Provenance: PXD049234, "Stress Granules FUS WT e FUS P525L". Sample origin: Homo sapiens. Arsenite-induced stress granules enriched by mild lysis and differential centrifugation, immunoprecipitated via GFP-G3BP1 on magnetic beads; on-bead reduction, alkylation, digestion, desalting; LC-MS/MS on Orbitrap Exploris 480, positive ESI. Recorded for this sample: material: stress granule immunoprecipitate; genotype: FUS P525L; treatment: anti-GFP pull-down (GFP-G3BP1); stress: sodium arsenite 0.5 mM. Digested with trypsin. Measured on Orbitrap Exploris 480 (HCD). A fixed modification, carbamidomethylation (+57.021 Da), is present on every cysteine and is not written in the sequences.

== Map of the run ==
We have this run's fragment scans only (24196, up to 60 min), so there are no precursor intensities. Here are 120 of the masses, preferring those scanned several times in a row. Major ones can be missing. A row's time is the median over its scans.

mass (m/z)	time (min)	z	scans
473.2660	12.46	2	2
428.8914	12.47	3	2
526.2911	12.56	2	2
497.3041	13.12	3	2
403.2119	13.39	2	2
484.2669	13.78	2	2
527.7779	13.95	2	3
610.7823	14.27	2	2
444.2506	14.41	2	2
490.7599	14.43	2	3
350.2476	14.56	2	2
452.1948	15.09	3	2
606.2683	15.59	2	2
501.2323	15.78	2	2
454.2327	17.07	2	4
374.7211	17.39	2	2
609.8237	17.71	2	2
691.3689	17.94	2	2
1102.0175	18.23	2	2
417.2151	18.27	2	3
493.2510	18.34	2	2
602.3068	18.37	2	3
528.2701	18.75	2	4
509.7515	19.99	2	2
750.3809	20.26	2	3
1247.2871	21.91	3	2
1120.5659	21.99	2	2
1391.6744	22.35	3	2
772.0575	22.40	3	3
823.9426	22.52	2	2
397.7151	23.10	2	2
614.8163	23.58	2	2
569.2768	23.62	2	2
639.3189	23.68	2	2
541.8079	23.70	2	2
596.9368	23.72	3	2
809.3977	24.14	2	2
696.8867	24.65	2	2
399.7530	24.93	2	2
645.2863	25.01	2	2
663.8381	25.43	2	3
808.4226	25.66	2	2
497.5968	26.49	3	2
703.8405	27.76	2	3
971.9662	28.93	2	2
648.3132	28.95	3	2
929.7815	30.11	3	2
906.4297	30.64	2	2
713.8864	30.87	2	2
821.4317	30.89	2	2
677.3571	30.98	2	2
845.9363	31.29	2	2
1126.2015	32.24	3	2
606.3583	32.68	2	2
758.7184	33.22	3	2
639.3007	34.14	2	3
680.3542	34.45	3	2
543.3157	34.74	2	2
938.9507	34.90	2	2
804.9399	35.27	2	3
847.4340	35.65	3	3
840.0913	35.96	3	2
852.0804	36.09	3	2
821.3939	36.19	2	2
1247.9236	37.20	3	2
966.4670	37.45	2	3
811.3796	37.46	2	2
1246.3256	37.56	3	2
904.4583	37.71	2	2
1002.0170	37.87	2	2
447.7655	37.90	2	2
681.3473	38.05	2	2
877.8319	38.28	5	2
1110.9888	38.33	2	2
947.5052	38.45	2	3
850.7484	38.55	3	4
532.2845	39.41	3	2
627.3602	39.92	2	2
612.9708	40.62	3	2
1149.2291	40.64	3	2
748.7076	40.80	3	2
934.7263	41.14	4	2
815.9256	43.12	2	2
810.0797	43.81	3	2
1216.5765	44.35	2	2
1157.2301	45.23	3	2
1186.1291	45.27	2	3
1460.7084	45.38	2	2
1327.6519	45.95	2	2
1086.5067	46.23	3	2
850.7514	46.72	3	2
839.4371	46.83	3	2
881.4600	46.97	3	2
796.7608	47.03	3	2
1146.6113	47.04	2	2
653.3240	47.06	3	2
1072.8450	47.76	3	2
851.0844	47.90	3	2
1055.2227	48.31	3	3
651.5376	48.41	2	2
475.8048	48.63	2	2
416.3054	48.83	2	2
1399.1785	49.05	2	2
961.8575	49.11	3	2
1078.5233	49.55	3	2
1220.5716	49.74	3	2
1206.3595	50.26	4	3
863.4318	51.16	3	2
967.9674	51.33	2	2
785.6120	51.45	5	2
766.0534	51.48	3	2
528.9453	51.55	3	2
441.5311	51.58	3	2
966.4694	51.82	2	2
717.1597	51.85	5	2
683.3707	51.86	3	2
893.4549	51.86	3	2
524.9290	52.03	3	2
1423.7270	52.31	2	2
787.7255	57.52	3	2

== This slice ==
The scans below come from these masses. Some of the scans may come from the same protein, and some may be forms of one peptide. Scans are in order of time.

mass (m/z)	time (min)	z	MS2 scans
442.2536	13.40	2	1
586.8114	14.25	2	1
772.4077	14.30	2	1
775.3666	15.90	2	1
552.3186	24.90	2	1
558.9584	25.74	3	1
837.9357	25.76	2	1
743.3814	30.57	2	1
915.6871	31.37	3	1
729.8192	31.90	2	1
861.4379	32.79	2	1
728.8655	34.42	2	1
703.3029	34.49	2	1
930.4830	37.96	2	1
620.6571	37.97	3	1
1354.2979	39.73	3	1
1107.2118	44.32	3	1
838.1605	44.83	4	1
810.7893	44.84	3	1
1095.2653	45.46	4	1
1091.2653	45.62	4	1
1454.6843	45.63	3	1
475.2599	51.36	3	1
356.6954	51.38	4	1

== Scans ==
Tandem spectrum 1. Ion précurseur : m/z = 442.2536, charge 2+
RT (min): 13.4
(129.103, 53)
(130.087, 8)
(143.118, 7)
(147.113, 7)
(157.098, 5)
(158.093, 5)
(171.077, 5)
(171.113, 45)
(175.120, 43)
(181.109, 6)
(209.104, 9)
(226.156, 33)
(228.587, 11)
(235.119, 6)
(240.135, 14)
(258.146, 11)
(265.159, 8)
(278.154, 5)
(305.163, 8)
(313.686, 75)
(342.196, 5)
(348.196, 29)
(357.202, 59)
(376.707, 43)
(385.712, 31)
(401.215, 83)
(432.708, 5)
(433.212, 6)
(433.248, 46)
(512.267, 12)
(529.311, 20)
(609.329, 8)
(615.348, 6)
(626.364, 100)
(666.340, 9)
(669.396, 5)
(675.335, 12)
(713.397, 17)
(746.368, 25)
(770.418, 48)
Annotation: a2 at 143.12, y1-NH3 at 158.09, b2 at 171.11, y1 at 175.12, internal PK at 226.16, b3-H2O at 240.14, b3 at 258.15, y4++ at 265.16, y5++ at 313.69, y6-H2O++ at 348.20, y6++ at 357.20, y7-H2O++ at 376.71, y7++ at 385.71, y3 at 401.22, p-H2O++ at 433.25, y4 at 529.31, y5 at 626.36, y6 at 713.40, y7 at 770.42
First choice: LGSPKPER
Certainty: 99%
From: Zinc finger CCCH domain-containing protein 18 (ZC3H18, Q86VM9)

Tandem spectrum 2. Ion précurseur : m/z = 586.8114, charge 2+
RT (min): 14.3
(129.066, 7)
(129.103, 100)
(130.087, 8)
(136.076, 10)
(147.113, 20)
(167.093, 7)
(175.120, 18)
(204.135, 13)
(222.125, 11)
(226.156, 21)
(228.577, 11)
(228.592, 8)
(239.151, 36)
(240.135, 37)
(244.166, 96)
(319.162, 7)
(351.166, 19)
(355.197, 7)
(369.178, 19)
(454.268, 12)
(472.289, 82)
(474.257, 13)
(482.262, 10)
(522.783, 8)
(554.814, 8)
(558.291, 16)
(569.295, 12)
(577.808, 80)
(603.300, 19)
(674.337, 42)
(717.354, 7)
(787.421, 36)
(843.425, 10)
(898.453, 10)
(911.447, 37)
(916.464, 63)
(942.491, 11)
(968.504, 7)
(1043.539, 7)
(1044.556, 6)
Annotation: y1-H2O at 129.10, y1-NH3 at 130.09, y1 at 147.11, y2-H2O at 226.16, b2-H2O at 239.15, b2-NH3 at 240.14, y2 at 244.17, y3-H2O at 355.20, b3-NH3 at 369.18, y4 at 474.26, b4-NH3 at 482.26, y9++ at 522.78, p-H2O++ at 577.81, y5 at 603.30, y6 at 674.34, y7 at 787.42, y8-H2O at 898.45, b8-H2O at 911.45, y8 at 916.46, y9 at 1044.56
First choice: QKELAETEPK
Certainty: 99%
From: Structural maintenance of chromosomes protein 3 (SMC3, Q9UQE7)

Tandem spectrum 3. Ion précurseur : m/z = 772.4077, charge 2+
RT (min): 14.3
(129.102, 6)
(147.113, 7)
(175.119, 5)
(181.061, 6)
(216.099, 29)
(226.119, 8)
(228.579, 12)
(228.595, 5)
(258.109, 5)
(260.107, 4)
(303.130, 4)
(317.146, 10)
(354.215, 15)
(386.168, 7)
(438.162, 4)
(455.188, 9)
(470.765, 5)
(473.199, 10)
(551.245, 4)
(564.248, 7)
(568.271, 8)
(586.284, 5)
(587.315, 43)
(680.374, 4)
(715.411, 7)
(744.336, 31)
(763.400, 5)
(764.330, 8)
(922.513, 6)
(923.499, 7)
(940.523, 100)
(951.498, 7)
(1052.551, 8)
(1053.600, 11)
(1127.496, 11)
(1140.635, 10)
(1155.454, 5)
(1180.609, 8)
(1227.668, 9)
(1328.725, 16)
Annotation: y1-H2O at 129.10, y1 at 147.11, b2 at 216.10, internal PQ at 226.12, b3 at 317.15, internal PQK at 354.22, b4-H2O at 386.17, y8++ at 470.77, b5-H2O at 473.20, b6-H2O at 586.28, y5 at 587.32, internal PQKPQT at 680.37, y6 at 715.41, p-H2O++ at 763.40, y8-H2O at 922.51, y8-NH3 at 923.50, y8 at 940.52, y9 at 1053.60, y10 at 1140.64, y11 at 1227.67, y12 at 1328.73
First choice: SQTSSIPQKPQTNK
Certainty: 99%
From: Ubiquitin-associated protein 2-like (UBAP2L, Q14157)

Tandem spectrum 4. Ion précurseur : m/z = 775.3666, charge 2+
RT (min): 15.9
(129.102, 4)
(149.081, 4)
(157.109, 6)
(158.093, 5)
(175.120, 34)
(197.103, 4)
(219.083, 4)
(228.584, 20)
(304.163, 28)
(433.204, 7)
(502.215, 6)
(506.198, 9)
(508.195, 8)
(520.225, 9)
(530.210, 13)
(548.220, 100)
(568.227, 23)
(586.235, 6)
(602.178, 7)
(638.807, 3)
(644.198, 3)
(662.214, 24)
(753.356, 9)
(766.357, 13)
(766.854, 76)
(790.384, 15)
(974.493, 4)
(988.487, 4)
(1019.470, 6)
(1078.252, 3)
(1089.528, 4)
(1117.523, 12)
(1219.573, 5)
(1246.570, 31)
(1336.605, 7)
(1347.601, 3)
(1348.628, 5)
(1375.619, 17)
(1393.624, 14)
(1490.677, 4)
Annotation: y1-H2O at 157.11, y1-NH3 at 158.09, y1 at 175.12, b2-NH3 at 197.10, y2 at 304.16, y3 at 433.20, internal PTEEE at 586.24, p-H2O++ at 766.36, p-NH3++ at 766.85, b8 at 790.38, b10 at 988.49, y9 at 1019.47, a11 at 1089.53, b11 at 1117.52, b12 at 1246.57, y12 at 1336.61, b13 at 1375.62, y13 at 1393.62
First choice: RGPGYTSAPTEEER
Certainty: 99%
From: Isoform 4 of Fragile X messenger ribonucleoprotein 1 (FMR1, Q06787-5)

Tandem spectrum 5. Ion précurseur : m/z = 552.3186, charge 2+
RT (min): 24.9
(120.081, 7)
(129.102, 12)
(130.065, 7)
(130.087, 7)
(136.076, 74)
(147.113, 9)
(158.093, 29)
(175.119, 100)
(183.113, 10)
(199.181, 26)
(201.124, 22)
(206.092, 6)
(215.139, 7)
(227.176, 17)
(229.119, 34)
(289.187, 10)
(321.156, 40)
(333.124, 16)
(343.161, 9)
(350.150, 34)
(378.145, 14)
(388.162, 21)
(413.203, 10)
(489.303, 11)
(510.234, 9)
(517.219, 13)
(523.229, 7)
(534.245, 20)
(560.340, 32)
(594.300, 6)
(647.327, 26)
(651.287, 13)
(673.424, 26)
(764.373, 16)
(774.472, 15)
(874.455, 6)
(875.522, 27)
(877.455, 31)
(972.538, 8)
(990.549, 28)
Annotation: y1-H2O at 129.10, y1-NH3 at 130.09, y1 at 147.11, b2-H2O at 183.11, b2 at 201.12, y5 at 560.34, y7 at 774.47, y9-H2O at 972.54, y9 at 990.55
First choice: ISEITNIVSK
Certainty: 90%

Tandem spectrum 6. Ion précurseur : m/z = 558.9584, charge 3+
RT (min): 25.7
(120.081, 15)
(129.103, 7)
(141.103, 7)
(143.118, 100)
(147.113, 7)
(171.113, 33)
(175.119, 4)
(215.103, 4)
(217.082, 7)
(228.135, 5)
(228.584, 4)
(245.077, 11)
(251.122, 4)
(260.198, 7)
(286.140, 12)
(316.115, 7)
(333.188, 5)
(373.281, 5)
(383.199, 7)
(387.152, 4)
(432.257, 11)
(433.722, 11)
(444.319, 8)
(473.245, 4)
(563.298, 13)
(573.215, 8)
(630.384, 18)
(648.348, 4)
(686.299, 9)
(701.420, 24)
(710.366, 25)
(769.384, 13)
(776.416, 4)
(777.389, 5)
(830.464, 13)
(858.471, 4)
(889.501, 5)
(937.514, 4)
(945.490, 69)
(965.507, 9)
Annotation: immonium F at 120.08, a2 at 171.11, y1 at 175.12, internal GEE at 316.12, y3 at 333.19, y4 at 432.26, b8++ at 433.72, y5 at 563.30, y6 at 710.37, b7 at 769.38, a9 at 937.51, b9 at 965.51
First choice: TPVRGEEPVFMVTGR
Certainty: 99%
From: RNA-binding protein MEX3A (MEX3A, A1L020)
Probable co-eluting peptide: AVDEAADALLK, charge 2, m/z 558.30; its peaks: y1 at 147.11, y2 at 260.20, b3 at 286.14, y3 at 373.28, y4 at 444.32, y6 at 630.38, y7 at 701.42, y8 at 830.46, y9 at 945.49

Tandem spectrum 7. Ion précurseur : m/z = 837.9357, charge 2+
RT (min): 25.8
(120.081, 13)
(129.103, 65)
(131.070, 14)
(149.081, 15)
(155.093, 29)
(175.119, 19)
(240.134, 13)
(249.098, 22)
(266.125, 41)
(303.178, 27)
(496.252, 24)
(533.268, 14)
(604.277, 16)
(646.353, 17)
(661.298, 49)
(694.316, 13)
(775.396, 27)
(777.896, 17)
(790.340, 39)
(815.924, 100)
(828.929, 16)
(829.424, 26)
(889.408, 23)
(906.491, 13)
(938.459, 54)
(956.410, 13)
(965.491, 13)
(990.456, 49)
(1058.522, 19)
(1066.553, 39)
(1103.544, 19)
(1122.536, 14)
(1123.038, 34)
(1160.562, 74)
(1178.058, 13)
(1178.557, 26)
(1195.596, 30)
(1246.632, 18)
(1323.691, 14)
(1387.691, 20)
Annotation: immonium F at 120.08, y1 at 175.12, p-H2O++ at 828.93, p-NH3++ at 829.42, y8 at 906.49, b9 at 965.49
First choice: TPVRGEEPVFMVTGR
Certainty: 60%
From: RNA-binding protein MEX3A (MEX3A, A1L020), if the peptide is right
Probable co-eluting peptide: HQEGEIFDTEKEKYEITEQR, charge 3, m/z 837.07; its peaks: b2 at 266.13, y2 at 303.18, y4 at 533.27, y5 at 646.35, b6 at 694.32, y6 at 775.40, y7 at 938.46, b8 at 956.41, y8 at 1066.55, y9 at 1195.60, y10 at 1323.69

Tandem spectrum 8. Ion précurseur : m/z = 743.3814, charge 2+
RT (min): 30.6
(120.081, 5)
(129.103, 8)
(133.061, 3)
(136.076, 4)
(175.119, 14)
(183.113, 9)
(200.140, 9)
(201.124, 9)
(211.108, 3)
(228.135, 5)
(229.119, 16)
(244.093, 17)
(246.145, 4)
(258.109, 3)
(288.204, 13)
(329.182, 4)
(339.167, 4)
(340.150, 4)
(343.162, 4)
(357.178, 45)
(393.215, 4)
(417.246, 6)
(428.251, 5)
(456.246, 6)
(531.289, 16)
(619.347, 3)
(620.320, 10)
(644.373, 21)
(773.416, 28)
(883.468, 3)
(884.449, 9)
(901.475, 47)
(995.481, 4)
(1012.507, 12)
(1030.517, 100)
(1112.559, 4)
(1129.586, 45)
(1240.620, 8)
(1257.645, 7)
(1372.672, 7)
Annotation: y1 at 175.12, internal QV-CO at 200.14, a2 at 201.12, b2-H2O at 211.11, internal QV at 228.14, b2 at 229.12, internal DQ at 244.09, internal EQ at 258.11, y2 at 288.20, a3 at 329.18, b3-H2O at 339.17, b3-NH3 at 340.15, internal DQV at 343.16, b3 at 357.18, y3 at 417.25, a4 at 428.25, b4 at 456.25, y4 at 531.29, y10-H2O++ at 620.32, y5 at 644.37, y6 at 773.42, y7-H2O at 883.47, y7-NH3 at 884.45, y7 at 901.48, y8-H2O at 1012.51, y8 at 1030.52, y9-NH3 at 1112.56, y9 at 1129.59, y10-NH3 at 1240.62, y10 at 1257.65, y11 at 1372.67
First choice: LDQVEQELNELR
Certainty: 99%
From: Structural maintenance of chromosomes protein 3 (SMC3, Q9UQE7)

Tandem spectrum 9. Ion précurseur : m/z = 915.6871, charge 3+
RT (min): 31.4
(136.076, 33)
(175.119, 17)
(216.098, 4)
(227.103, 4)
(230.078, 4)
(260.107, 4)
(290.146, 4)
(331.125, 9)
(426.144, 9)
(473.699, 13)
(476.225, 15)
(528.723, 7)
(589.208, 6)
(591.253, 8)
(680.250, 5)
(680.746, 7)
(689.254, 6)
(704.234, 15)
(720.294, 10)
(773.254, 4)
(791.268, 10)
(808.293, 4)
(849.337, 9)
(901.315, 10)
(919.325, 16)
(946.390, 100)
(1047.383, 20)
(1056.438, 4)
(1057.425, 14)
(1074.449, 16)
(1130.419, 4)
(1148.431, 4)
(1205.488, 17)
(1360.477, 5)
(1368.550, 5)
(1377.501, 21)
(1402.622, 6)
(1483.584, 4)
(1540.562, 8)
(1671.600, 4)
Annotation: immonium Y at 136.08, y1 at 175.12, internal SQ at 216.10, internal PE at 227.10, internal ND at 230.08, internal MQ at 260.11, y2 at 290.15, internal DSQ at 331.13, b3 at 426.14, y7++ at 473.70, y3 at 476.23, y8-H2O++ at 528.72, b4 at 589.21, y4 at 591.25, b11-H2O++ at 680.25, b11-NH3++ at 680.75, b11++ at 689.25, b5 at 704.23, y5 at 720.29, b6-H2O at 773.25, b6 at 791.27, y6 at 849.34, b7-H2O at 901.32, b7 at 919.33, y7 at 946.39, b8 at 1047.38, y8-H2O at 1056.44, y8-NH3 at 1057.43, y8 at 1074.45, b9-H2O at 1130.42, b9 at 1148.43, y9 at 1205.49, b11-NH3 at 1360.48, y10 at 1368.55, b11 at 1377.50, y11 at 1483.58, b12 at 1540.56, b13 at 1671.60
First choice: (ac)-MDHYDSQQTNDYMQPEEDWDR
Certainty: 99%
From: Alpha-actinin-1 (ACTN1, P12814)

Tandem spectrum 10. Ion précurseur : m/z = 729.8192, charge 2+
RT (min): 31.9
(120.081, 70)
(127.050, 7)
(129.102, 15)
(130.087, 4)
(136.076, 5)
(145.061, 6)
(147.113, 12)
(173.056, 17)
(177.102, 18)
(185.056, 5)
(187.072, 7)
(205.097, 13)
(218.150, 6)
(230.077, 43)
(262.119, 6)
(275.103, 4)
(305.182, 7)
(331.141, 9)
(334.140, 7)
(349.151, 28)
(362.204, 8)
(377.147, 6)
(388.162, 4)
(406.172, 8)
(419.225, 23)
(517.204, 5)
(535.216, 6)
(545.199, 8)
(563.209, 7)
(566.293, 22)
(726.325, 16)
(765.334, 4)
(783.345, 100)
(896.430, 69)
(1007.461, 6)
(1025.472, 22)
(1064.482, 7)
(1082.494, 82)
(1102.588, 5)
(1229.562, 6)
Annotation: immonium F at 120.08, y1-H2O at 129.10, y1-NH3 at 130.09, a2 at 145.06, y1 at 147.11, b2 at 173.06, internal GF-CO at 177.10, internal GE at 187.07, internal GF at 205.10, y2 at 218.15, b3 at 230.08, internal GGF at 262.12, y3 at 305.18, internal LGC at 331.14, internal FGE at 334.14, a4 at 349.15, y4 at 362.20, b4 at 377.15, y5 at 419.23, a6 at 535.22, b6-H2O at 545.20, b6 at 563.21, y6 at 566.29, y7 at 726.33, y8-H2O at 765.33, y8 at 783.35, y9 at 896.43, y10-H2O at 1007.46, y10 at 1025.47, y11-H2O at 1064.48, y11 at 1082.49, y12 at 1229.56
First choice: N(deam)GGFGELGCFGGSAK
Certainty: 98%
From: RNA-binding protein MEX3A (MEX3A, A1L020)

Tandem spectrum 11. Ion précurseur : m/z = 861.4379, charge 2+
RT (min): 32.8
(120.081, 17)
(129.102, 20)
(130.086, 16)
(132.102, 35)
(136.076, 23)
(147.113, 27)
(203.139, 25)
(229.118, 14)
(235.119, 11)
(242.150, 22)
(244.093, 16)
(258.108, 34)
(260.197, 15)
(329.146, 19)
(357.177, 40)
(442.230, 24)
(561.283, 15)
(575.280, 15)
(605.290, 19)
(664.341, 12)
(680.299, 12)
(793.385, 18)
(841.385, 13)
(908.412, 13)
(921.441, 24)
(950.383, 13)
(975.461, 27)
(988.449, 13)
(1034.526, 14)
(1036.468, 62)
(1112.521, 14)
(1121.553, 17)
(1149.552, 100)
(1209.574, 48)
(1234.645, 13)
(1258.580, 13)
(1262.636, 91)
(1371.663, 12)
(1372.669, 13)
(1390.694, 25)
Annotation: y1 at 132.10, y2 at 203.14, b2 at 229.12, internal QL at 242.15, internal DQ at 244.09, internal QE at 258.11, internal QEA at 329.15, b3 at 357.18, y4-H2O at 442.23, b10++ at 575.28, b8 at 908.41, b9 at 1036.47, a10 at 1121.55, b10 at 1149.55, a11 at 1234.65, b11 at 1262.64, b12 at 1390.69
First choice: IDQLEGDHQLIQEAL
Certainty: 98%
From: Alpha-actinin-1 (ACTN1, P12814)

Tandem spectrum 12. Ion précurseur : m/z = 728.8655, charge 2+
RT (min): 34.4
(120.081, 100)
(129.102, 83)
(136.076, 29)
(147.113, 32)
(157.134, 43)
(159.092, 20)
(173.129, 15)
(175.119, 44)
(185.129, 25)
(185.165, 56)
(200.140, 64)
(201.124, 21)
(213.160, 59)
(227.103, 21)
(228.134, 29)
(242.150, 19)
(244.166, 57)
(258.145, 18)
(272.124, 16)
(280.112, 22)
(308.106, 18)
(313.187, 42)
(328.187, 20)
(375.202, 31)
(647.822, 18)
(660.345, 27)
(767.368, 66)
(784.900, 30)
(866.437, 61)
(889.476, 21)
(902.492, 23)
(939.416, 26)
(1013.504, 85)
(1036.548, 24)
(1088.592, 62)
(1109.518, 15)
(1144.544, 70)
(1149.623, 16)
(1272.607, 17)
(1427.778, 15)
Annotation: immonium F at 120.08, a2 at 157.13, y1 at 175.12, b2 at 185.13, b3 at 313.19, y6 at 767.37, y7 at 866.44, y8 at 1013.50, y9 at 1144.54, y10 at 1272.61
First choice: ALQMFVTQFTDR
Certainty: 99%
From: Protein moonraker (KIAA0753, Q2KHM9)

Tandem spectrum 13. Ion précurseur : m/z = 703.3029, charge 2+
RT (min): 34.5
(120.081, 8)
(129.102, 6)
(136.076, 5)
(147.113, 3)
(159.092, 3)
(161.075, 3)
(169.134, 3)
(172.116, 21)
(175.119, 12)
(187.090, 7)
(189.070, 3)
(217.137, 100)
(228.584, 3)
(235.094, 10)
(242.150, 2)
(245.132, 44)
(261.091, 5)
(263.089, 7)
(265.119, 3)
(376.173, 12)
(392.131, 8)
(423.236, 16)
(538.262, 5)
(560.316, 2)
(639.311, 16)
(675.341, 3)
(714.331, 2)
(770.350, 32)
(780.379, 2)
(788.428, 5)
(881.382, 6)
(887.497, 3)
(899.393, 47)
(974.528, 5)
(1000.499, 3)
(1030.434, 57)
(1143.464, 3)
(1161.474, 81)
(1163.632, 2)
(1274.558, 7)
Annotation: immonium F at 120.08, y1 at 175.12, a2 at 217.14, internal MM-CO at 235.09, b2 at 245.13, internal ME at 261.09, internal MM at 263.09, b3 at 376.17, internal MME at 392.13, y3 at 423.24, y4 at 538.26, y5 at 639.31, y6 at 770.35, y7-H2O at 881.38, y7 at 899.39, y8 at 1030.43, y9-H2O at 1143.46, y9 at 1161.47, y10 at 1274.56
First choice: MIMMEMTDFTR
Certainty: 99%
From: Catenin alpha-2 (CTNNA2, P26232) (or a close relative)

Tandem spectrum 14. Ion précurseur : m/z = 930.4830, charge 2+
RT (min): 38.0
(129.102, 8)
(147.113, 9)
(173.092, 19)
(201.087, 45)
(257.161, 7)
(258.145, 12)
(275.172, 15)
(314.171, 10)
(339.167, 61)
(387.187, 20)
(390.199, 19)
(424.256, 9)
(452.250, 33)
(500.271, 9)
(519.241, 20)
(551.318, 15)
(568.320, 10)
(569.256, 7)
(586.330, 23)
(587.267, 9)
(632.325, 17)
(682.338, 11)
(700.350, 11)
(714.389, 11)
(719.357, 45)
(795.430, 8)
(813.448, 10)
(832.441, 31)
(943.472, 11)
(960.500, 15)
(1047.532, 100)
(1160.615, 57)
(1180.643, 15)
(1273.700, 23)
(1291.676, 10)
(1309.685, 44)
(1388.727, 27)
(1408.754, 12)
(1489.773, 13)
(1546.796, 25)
Annotation: y1-H2O at 129.10, y1 at 147.11, a2 at 173.09, b2 at 201.09, y2-H2O at 257.16, y2-NH3 at 258.15, y2 at 275.17, b3 at 314.17, internal LGTD at 387.19, y3 at 390.20, y4 at 519.24, b6-H2O at 569.26, b6 at 587.27, y5 at 632.33, b7-H2O at 682.34, b7 at 700.35, y6 at 719.36, b8-H2O at 795.43, y7 at 832.44, y8-NH3 at 943.47, y8 at 960.50, y9 at 1047.53, y10 at 1160.62, y11 at 1273.70, y12 at 1388.73, y13 at 1489.77, y14 at 1546.80
First choice: AELGTDLLSQLSLEDQK
Certainty: 99%
From: Structural maintenance of chromosomes protein 3 (SMC3, Q9UQE7)

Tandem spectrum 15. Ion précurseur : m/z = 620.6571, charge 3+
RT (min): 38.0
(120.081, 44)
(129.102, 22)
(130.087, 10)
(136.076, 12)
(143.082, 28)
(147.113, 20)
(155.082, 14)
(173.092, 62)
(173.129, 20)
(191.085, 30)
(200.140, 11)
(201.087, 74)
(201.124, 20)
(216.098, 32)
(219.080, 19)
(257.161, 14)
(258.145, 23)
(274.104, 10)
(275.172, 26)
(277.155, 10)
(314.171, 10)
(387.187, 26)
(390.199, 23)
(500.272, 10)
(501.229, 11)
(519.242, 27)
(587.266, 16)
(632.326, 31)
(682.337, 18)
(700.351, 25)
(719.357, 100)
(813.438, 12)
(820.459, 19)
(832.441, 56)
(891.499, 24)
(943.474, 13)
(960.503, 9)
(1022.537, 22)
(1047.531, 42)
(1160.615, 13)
Same neutral mass as scan 14, in a different charge state and at about the same time. Shared peaks include that scan's y3, y4, y5, y6, y7, y8, y9 and y10.
Annotation: y1-H2O at 129.10, y1-NH3 at 130.09, y1 at 147.11, a2 at 173.09, internal LS-CO at 173.13, b2 at 201.09, internal LS at 201.12, internal SQ at 216.10, y2-H2O at 257.16, y2-NH3 at 258.15, internal GTD at 274.10, y2 at 275.17, b3 at 314.17, internal LGTD at 387.19, y3 at 390.20, y4-H2O at 501.23, y4 at 519.24, b6 at 587.27, y5 at 632.33, b7-H2O at 682.34, b7 at 700.35, y6 at 719.36, b8 at 813.44, y7 at 832.44, y8-NH3 at 943.47, y8 at 960.50, y9 at 1047.53, y10 at 1160.62
First choice: AELGTDLLSQLSLEDQK
Certainty: 99%
From: Structural maintenance of chromosomes protein 3 (SMC3, Q9UQE7)

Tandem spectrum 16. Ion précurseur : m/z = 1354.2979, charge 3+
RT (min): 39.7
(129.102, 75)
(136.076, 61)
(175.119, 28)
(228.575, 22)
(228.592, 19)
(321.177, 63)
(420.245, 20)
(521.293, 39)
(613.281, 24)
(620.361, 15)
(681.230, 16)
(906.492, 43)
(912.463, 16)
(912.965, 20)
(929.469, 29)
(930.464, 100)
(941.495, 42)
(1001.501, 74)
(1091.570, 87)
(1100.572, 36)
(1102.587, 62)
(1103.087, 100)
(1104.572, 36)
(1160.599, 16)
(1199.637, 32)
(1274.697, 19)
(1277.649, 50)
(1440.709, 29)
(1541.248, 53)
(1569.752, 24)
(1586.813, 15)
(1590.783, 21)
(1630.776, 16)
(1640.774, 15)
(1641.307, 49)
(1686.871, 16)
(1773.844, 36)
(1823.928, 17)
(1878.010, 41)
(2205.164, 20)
Annotation: immonium Y at 136.08, y1 at 175.12, b6 at 681.23, y17++ at 912.46, y17++ iso1 at 912.97, y8 at 930.46, y9 at 1001.50, y10 at 1100.57, y21++ at 1102.59, y21++ iso1 at 1103.09, y11 at 1199.64, y28++ at 1541.25, y29++ at 1590.78, y30++ at 1641.31, y16 at 1686.87, y17 at 1823.93
First choice: DAYGNCVTVCN(deam)MENLDPLGIHTGESIVVAPSQTLNDR
Certainty: 25%
Alternative assignments: DAYGNCVTVCNMEN(deam)LDPLGIHTGESIVVAPSQTLNDR, 20%
Positional isomers that this scan does not fully resolve.
From: Multifunctional protein CAD (CAD, P27708), if the peptide is right

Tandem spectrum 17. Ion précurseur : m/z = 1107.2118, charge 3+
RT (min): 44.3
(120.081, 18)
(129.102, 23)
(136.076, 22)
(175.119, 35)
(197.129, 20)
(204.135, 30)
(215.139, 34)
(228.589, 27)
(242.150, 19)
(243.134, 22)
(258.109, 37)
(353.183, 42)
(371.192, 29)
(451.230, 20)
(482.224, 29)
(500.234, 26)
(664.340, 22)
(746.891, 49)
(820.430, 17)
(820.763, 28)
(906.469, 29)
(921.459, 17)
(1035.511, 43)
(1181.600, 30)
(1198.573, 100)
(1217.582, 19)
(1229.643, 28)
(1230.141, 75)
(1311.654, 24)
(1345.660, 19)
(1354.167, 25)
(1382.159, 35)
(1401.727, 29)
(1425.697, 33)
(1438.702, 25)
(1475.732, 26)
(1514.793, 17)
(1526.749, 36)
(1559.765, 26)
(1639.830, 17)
Annotation: immonium F at 120.08, immonium Y at 136.08, y1 at 175.12, a2 at 215.14, internal LQ at 242.15, b2 at 243.13, internal QE at 258.11, b3-H2O at 353.18, b3 at 371.19, y3 at 451.23, b4-H2O at 482.22, b4 at 500.23, y5 at 664.34, y7 at 906.47, y8 at 1035.51, y9 at 1198.57, y10 at 1311.65, y23-NH3++ at 1345.66, y23++ at 1354.17, y11 at 1425.70, y12 at 1526.75, y13 at 1639.83
First choice: ELQEIDSGISTHLQELTNIYEELNVFER
Certainty: 99%
From: Nesprin-2 (SYNE2, Q8WXH0)

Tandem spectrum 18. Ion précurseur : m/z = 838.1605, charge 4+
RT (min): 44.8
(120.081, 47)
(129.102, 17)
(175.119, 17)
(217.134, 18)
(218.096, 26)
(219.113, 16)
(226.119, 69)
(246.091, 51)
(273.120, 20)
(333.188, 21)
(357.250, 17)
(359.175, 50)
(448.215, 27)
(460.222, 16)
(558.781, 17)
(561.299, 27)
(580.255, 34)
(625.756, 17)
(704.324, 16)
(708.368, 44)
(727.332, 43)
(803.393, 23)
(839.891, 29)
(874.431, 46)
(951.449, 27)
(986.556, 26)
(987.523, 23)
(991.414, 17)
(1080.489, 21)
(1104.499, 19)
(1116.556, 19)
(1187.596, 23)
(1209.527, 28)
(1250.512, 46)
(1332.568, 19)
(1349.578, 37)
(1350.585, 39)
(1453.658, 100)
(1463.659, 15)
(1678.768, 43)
Annotation: immonium F at 120.08, y1 at 175.12, b2 at 219.11, internal PQ at 226.12, internal SAN at 273.12, y3 at 333.19, y4 at 448.22, y5 at 561.30, b6 at 704.32, y6 at 708.37, y12++ at 727.33, b7 at 803.39, y14++ at 839.89, b8 at 874.43, y8 at 951.45, b9 at 987.52, y9 at 1080.49, b10 at 1116.56, b11 at 1187.60, y10 at 1209.53, y12 at 1453.66, y14 at 1678.77
First choice: FAEQVEVAIEALSANVPQPFEENEFIDASR
Certainty: 99%
From: Catenin alpha-2 (CTNNA2, P26232)

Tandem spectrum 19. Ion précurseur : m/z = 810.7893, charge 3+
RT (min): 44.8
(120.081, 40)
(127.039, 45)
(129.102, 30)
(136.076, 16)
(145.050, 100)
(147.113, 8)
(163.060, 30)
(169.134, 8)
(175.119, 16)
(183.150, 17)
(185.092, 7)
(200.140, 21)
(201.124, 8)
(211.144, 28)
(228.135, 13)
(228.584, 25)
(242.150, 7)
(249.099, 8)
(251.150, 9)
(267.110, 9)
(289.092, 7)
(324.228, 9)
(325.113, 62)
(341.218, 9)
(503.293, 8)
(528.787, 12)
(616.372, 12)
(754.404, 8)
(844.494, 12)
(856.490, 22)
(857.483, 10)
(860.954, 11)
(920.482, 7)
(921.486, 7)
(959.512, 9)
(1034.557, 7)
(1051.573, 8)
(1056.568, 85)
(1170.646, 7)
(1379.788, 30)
Annotation: y1 at 175.12, a2 at 200.14, b2 at 228.14, internal IPL at 324.23, b3 at 341.22, y4 at 503.29, y9++ at 528.79, y5 at 616.37, b7 at 754.40, y7 at 844.49, b9-H2O at 920.48, b9-H2O iso1 at 921.49, y8 at 959.51, b10-NH3 at 1034.56, b10 at 1051.57, y9 at 1056.57, y12 at 1379.79
First choice: NLLGELNPSIPLLPDDILSQIR
Certainty: 90%
From: Nesprin-2 (SYNE2, Q8WXH0)

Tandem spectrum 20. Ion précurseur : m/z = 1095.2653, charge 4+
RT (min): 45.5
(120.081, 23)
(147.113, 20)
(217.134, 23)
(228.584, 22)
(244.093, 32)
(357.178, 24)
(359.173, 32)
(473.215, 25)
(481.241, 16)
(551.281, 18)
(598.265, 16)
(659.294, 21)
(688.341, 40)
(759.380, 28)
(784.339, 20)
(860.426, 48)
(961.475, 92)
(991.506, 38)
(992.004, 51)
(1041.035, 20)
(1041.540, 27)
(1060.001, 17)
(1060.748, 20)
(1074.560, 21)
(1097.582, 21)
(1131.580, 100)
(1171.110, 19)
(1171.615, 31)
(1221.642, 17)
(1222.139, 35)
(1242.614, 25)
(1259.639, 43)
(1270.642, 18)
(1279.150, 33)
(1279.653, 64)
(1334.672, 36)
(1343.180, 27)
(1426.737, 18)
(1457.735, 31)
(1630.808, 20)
Annotation: immonium F at 120.08, y1 at 147.11, internal QD at 244.09, internal DLQ at 357.18, internal PFN at 359.17, internal PFNN at 473.22, y8++ at 481.24, y4 at 551.28, b6-NH3 at 598.27, internal PFNNW at 659.29, y5 at 688.34, y6 at 759.38, b7-NH3 at 784.34, y7 at 860.43, y8 at 961.48, y17++ at 991.51, y17++ iso1 at 992.00, y18++ at 1041.04, y18++ iso1 at 1041.54, y9 at 1074.56, y19++ at 1097.58, y10 at 1131.58, y20++ at 1171.11, y20++ iso1 at 1171.62, y21++ at 1221.64, y21++ iso1 at 1222.14, y11-NH3 at 1242.61, y11 at 1259.64, y22-NH3++ at 1270.64, y22++ at 1279.15, y22++ iso1 at 1279.65, y23-NH3++ at 1334.67, y23++ at 1343.18, y14 at 1630.81
First choice: AAPFNNWMEGAM(ox)EDLQDTFIVHTIEEIQGLTTAHEQFK
Certainty: 45%
Alternative assignments: AAPFNNWM(ox)EGAMEDLQDTFIVHTIEEIQGLTTAHEQFK, 45%
Positional isomers that this scan does not fully resolve.
From: Alpha-actinin-1 (ACTN1, P12814)

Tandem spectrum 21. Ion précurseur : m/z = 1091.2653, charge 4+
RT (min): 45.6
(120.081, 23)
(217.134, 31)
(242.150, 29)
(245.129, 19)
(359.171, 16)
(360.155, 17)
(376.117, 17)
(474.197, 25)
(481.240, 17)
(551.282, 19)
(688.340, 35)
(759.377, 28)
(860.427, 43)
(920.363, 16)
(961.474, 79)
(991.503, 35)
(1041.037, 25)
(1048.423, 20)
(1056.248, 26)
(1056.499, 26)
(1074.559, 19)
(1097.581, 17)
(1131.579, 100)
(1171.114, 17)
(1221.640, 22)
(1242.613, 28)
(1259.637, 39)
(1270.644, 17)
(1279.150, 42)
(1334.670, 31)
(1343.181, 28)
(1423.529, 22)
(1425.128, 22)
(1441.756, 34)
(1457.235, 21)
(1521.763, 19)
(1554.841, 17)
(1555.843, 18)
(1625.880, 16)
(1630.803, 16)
Annotation: immonium F at 120.08, internal PF-CO at 217.13, internal LQ at 242.15, internal PF at 245.13, internal PFN at 359.17, internal MED at 376.12, y8++ at 481.24, y4 at 551.28, y5 at 688.34, y6 at 759.38, y7 at 860.43, y8 at 961.47, y17++ at 991.50, y18++ at 1041.04, y9 at 1074.56, y19++ at 1097.58, y10 at 1131.58, y20++ at 1171.11, y21++ at 1221.64, y11-NH3 at 1242.61, y11 at 1259.64, y22-NH3++ at 1270.64, y22++ at 1279.15, y23-NH3++ at 1334.67, y23++ at 1343.18, y25++ at 1457.24, y26++ at 1521.76, y14 at 1630.80
First choice: AAPFNNWMEGAMEDLQDTFIVHTIEEIQGLTTAHEQFK
Certainty: 90%
From: Alpha-actinin-1 (ACTN1, P12814)

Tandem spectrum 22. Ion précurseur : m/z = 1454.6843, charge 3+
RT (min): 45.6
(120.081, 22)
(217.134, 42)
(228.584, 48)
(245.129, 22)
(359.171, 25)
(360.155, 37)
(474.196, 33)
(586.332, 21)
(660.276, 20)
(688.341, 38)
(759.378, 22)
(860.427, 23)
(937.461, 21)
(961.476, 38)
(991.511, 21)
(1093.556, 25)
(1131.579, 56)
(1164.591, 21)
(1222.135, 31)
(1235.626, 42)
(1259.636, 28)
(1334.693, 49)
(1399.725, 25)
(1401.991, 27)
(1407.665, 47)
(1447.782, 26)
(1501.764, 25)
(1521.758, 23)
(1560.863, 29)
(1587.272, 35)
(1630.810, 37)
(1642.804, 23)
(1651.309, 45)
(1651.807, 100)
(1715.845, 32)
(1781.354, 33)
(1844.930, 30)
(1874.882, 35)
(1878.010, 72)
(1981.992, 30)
The same neutral mass as scan 21, at another charge and at about the same time. Shared peaks include scan 21's y6, y7, y8, y10, y11, y14, y17++ and y26++.
Annotation: immonium F at 120.08, internal PF-CO at 217.13, internal PF at 245.13, internal PFN at 359.17, y5 at 688.34, y6 at 759.38, y7 at 860.43, y8 at 961.48, y17++ at 991.51, y10 at 1131.58, y11 at 1259.64, y24++ at 1399.73, y13 at 1501.76, y26++ at 1521.76, y27++ at 1587.27, y14 at 1630.81, y29-NH3++ at 1642.80, y29++ at 1651.31, y29++ iso1 at 1651.81, y30++ at 1715.85, y31++ at 1781.35, y16 at 1844.93, y17 at 1981.99
First choice: AAPFNNWMEGAMEDLQDTFIVHTIEEIQGLTTAHEQFK
Certainty: 90%
From: Alpha-actinin-1 (ACTN1, P12814)

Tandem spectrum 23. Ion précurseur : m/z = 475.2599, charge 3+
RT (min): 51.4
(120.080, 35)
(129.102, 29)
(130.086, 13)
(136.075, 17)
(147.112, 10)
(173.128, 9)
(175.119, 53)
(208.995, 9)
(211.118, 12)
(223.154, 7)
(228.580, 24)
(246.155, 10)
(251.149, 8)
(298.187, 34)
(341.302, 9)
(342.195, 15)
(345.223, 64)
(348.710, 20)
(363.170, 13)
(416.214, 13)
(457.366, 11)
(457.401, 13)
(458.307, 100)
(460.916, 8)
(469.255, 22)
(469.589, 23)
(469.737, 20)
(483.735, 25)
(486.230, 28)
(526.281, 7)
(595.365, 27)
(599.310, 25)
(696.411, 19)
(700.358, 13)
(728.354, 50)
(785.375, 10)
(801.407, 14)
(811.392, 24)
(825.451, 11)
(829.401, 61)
Annotation: y1 at 175.12, b2-NH3 at 211.12, internal HI-CO at 223.15, internal HI at 251.15, y5++ at 298.19, y3 at 345.22, y6++ at 348.71, y4 at 458.31, p-H2O+++ at 469.26, p-H2O+++ iso1 at 469.59, b8++ at 483.74, b4 at 486.23, y5 at 595.37, b5 at 599.31, y6 at 696.41, a6 at 700.36, b6 at 728.35, a7 at 801.41, b7-H2O at 811.39, y7 at 825.45, b7 at 829.40
First choice: AREEIETHIAVR
Certainty: 99%
From: RNA-binding protein MEX3A (MEX3A, A1L020)

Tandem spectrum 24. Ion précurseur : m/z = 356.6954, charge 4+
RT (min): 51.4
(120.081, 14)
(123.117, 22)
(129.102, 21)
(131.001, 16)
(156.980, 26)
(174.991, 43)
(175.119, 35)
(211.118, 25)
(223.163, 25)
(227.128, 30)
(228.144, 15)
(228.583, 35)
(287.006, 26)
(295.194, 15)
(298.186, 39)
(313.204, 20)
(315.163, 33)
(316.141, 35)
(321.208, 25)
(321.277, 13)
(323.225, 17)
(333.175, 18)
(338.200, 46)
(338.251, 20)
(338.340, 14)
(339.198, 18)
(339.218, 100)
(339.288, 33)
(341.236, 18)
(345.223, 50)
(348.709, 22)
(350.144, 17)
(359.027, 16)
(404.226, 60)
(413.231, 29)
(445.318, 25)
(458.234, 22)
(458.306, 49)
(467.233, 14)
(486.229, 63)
Same neutral mass as scan 23, at another charge and at about the same time. The peaks in common include scan 23's b4, y1, y3, y4, y5++ and y6++.
Annotation: y1 at 175.12, b2-NH3 at 211.12, b2 at 228.14, y5++ at 298.19, y3 at 345.22, y6++ at 348.71, y7-H2O++ at 404.23, y7++ at 413.23, a4 at 458.23, y4 at 458.31, b4 at 486.23
First choice: AREEIETHIAVR
Certainty: 99%
From: RNA-binding protein MEX3A (MEX3A, A1L020)

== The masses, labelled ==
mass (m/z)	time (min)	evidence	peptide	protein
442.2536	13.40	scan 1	LGSPKPER	ZC3H18
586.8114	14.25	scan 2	QKELAETEPK	SMC3
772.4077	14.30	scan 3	SQTSSIPQKPQTNK	UBAP2L
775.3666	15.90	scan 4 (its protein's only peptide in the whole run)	RGPGYTSAPTEEER	FMR1 (rests on one peptide)
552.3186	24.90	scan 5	ISEITNIVSK	-
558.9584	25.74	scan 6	TPVRGEEPVFMVTGR	MEX3A
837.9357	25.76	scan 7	TPVRGEEPVFMVTGR (uncertain)	MEX3A, if the peptide is right
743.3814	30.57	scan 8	LDQVEQELNELR	SMC3
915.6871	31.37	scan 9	(ac)-MDHYDSQQTNDYMQPEEDWDR	ACTN1
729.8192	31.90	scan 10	N(deam)GGFGELGCFGGSAK	MEX3A
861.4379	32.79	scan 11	IDQLEGDHQLIQEAL	ACTN1
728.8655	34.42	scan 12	ALQMFVTQFTDR	KIAA0753
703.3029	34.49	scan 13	MIMMEMTDFTR	CTNNA2 (or a close relative)
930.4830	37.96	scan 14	AELGTDLLSQLSLEDQK	SMC3
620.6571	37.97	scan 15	AELGTDLLSQLSLEDQK	SMC3
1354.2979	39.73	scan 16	DAYGNCVTVCN(deam)MENLDPLGIHTGESIVVAPSQTLNDR (only a guess)	CAD, if the peptide is right
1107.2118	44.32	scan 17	ELQEIDSGISTHLQELTNIYEELNVFER	SYNE2
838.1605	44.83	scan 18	FAEQVEVAIEALSANVPQPFEENEFIDASR	CTNNA2
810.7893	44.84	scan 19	NLLGELNPSIPLLPDDILSQIR	SYNE2
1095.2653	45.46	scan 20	AAPFNNWMEGAM(ox)EDLQDTFIVHTIEEIQGLTTAHEQFK (site uncertain)	ACTN1
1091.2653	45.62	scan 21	AAPFNNWMEGAMEDLQDTFIVHTIEEIQGLTTAHEQFK	ACTN1
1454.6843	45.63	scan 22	AAPFNNWMEGAMEDLQDTFIVHTIEEIQGLTTAHEQFK	ACTN1
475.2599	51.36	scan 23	AREEIETHIAVR	MEX3A
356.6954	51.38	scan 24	AREEIETHIAVR	MEX3A

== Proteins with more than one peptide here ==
- Scans 2, 8, 14 and 15: 3 peptides of Structural maintenance of chromosomes protein 3 (SMC3, Q9UQE7). These scans cover residues 341-350, 779-795 and 840-851 of its 1217 residues.
- Scans 6, 10, 23 and 24: 3 peptides of RNA-binding protein MEX3A (MEX3A, A1L020). These scans cover residues 13-27, 168-182 and 280-291 of its 520 residues. Scan 7 may belong here too.
- Scans 9, 11, 20, 21 and 22: 3 peptides of Alpha-actinin-1 (ACTN1, P12814). These scans cover residues 1-21, 518-555 and 685-699 of its 892 residues.
- Scans 13 and 18: 2 peptides of Catenin alpha-2 (CTNNA2, P26232). These scans cover residues 585-614 and 720-730 of its 953 residues. 1 of the peptides could also come from a close relative.
- Scans 17 and 19: 2 peptides of Nesprin-2 (SYNE2, Q8WXH0). These scans cover residues 2745-2766 and 2883-2910 of its 6885 residues.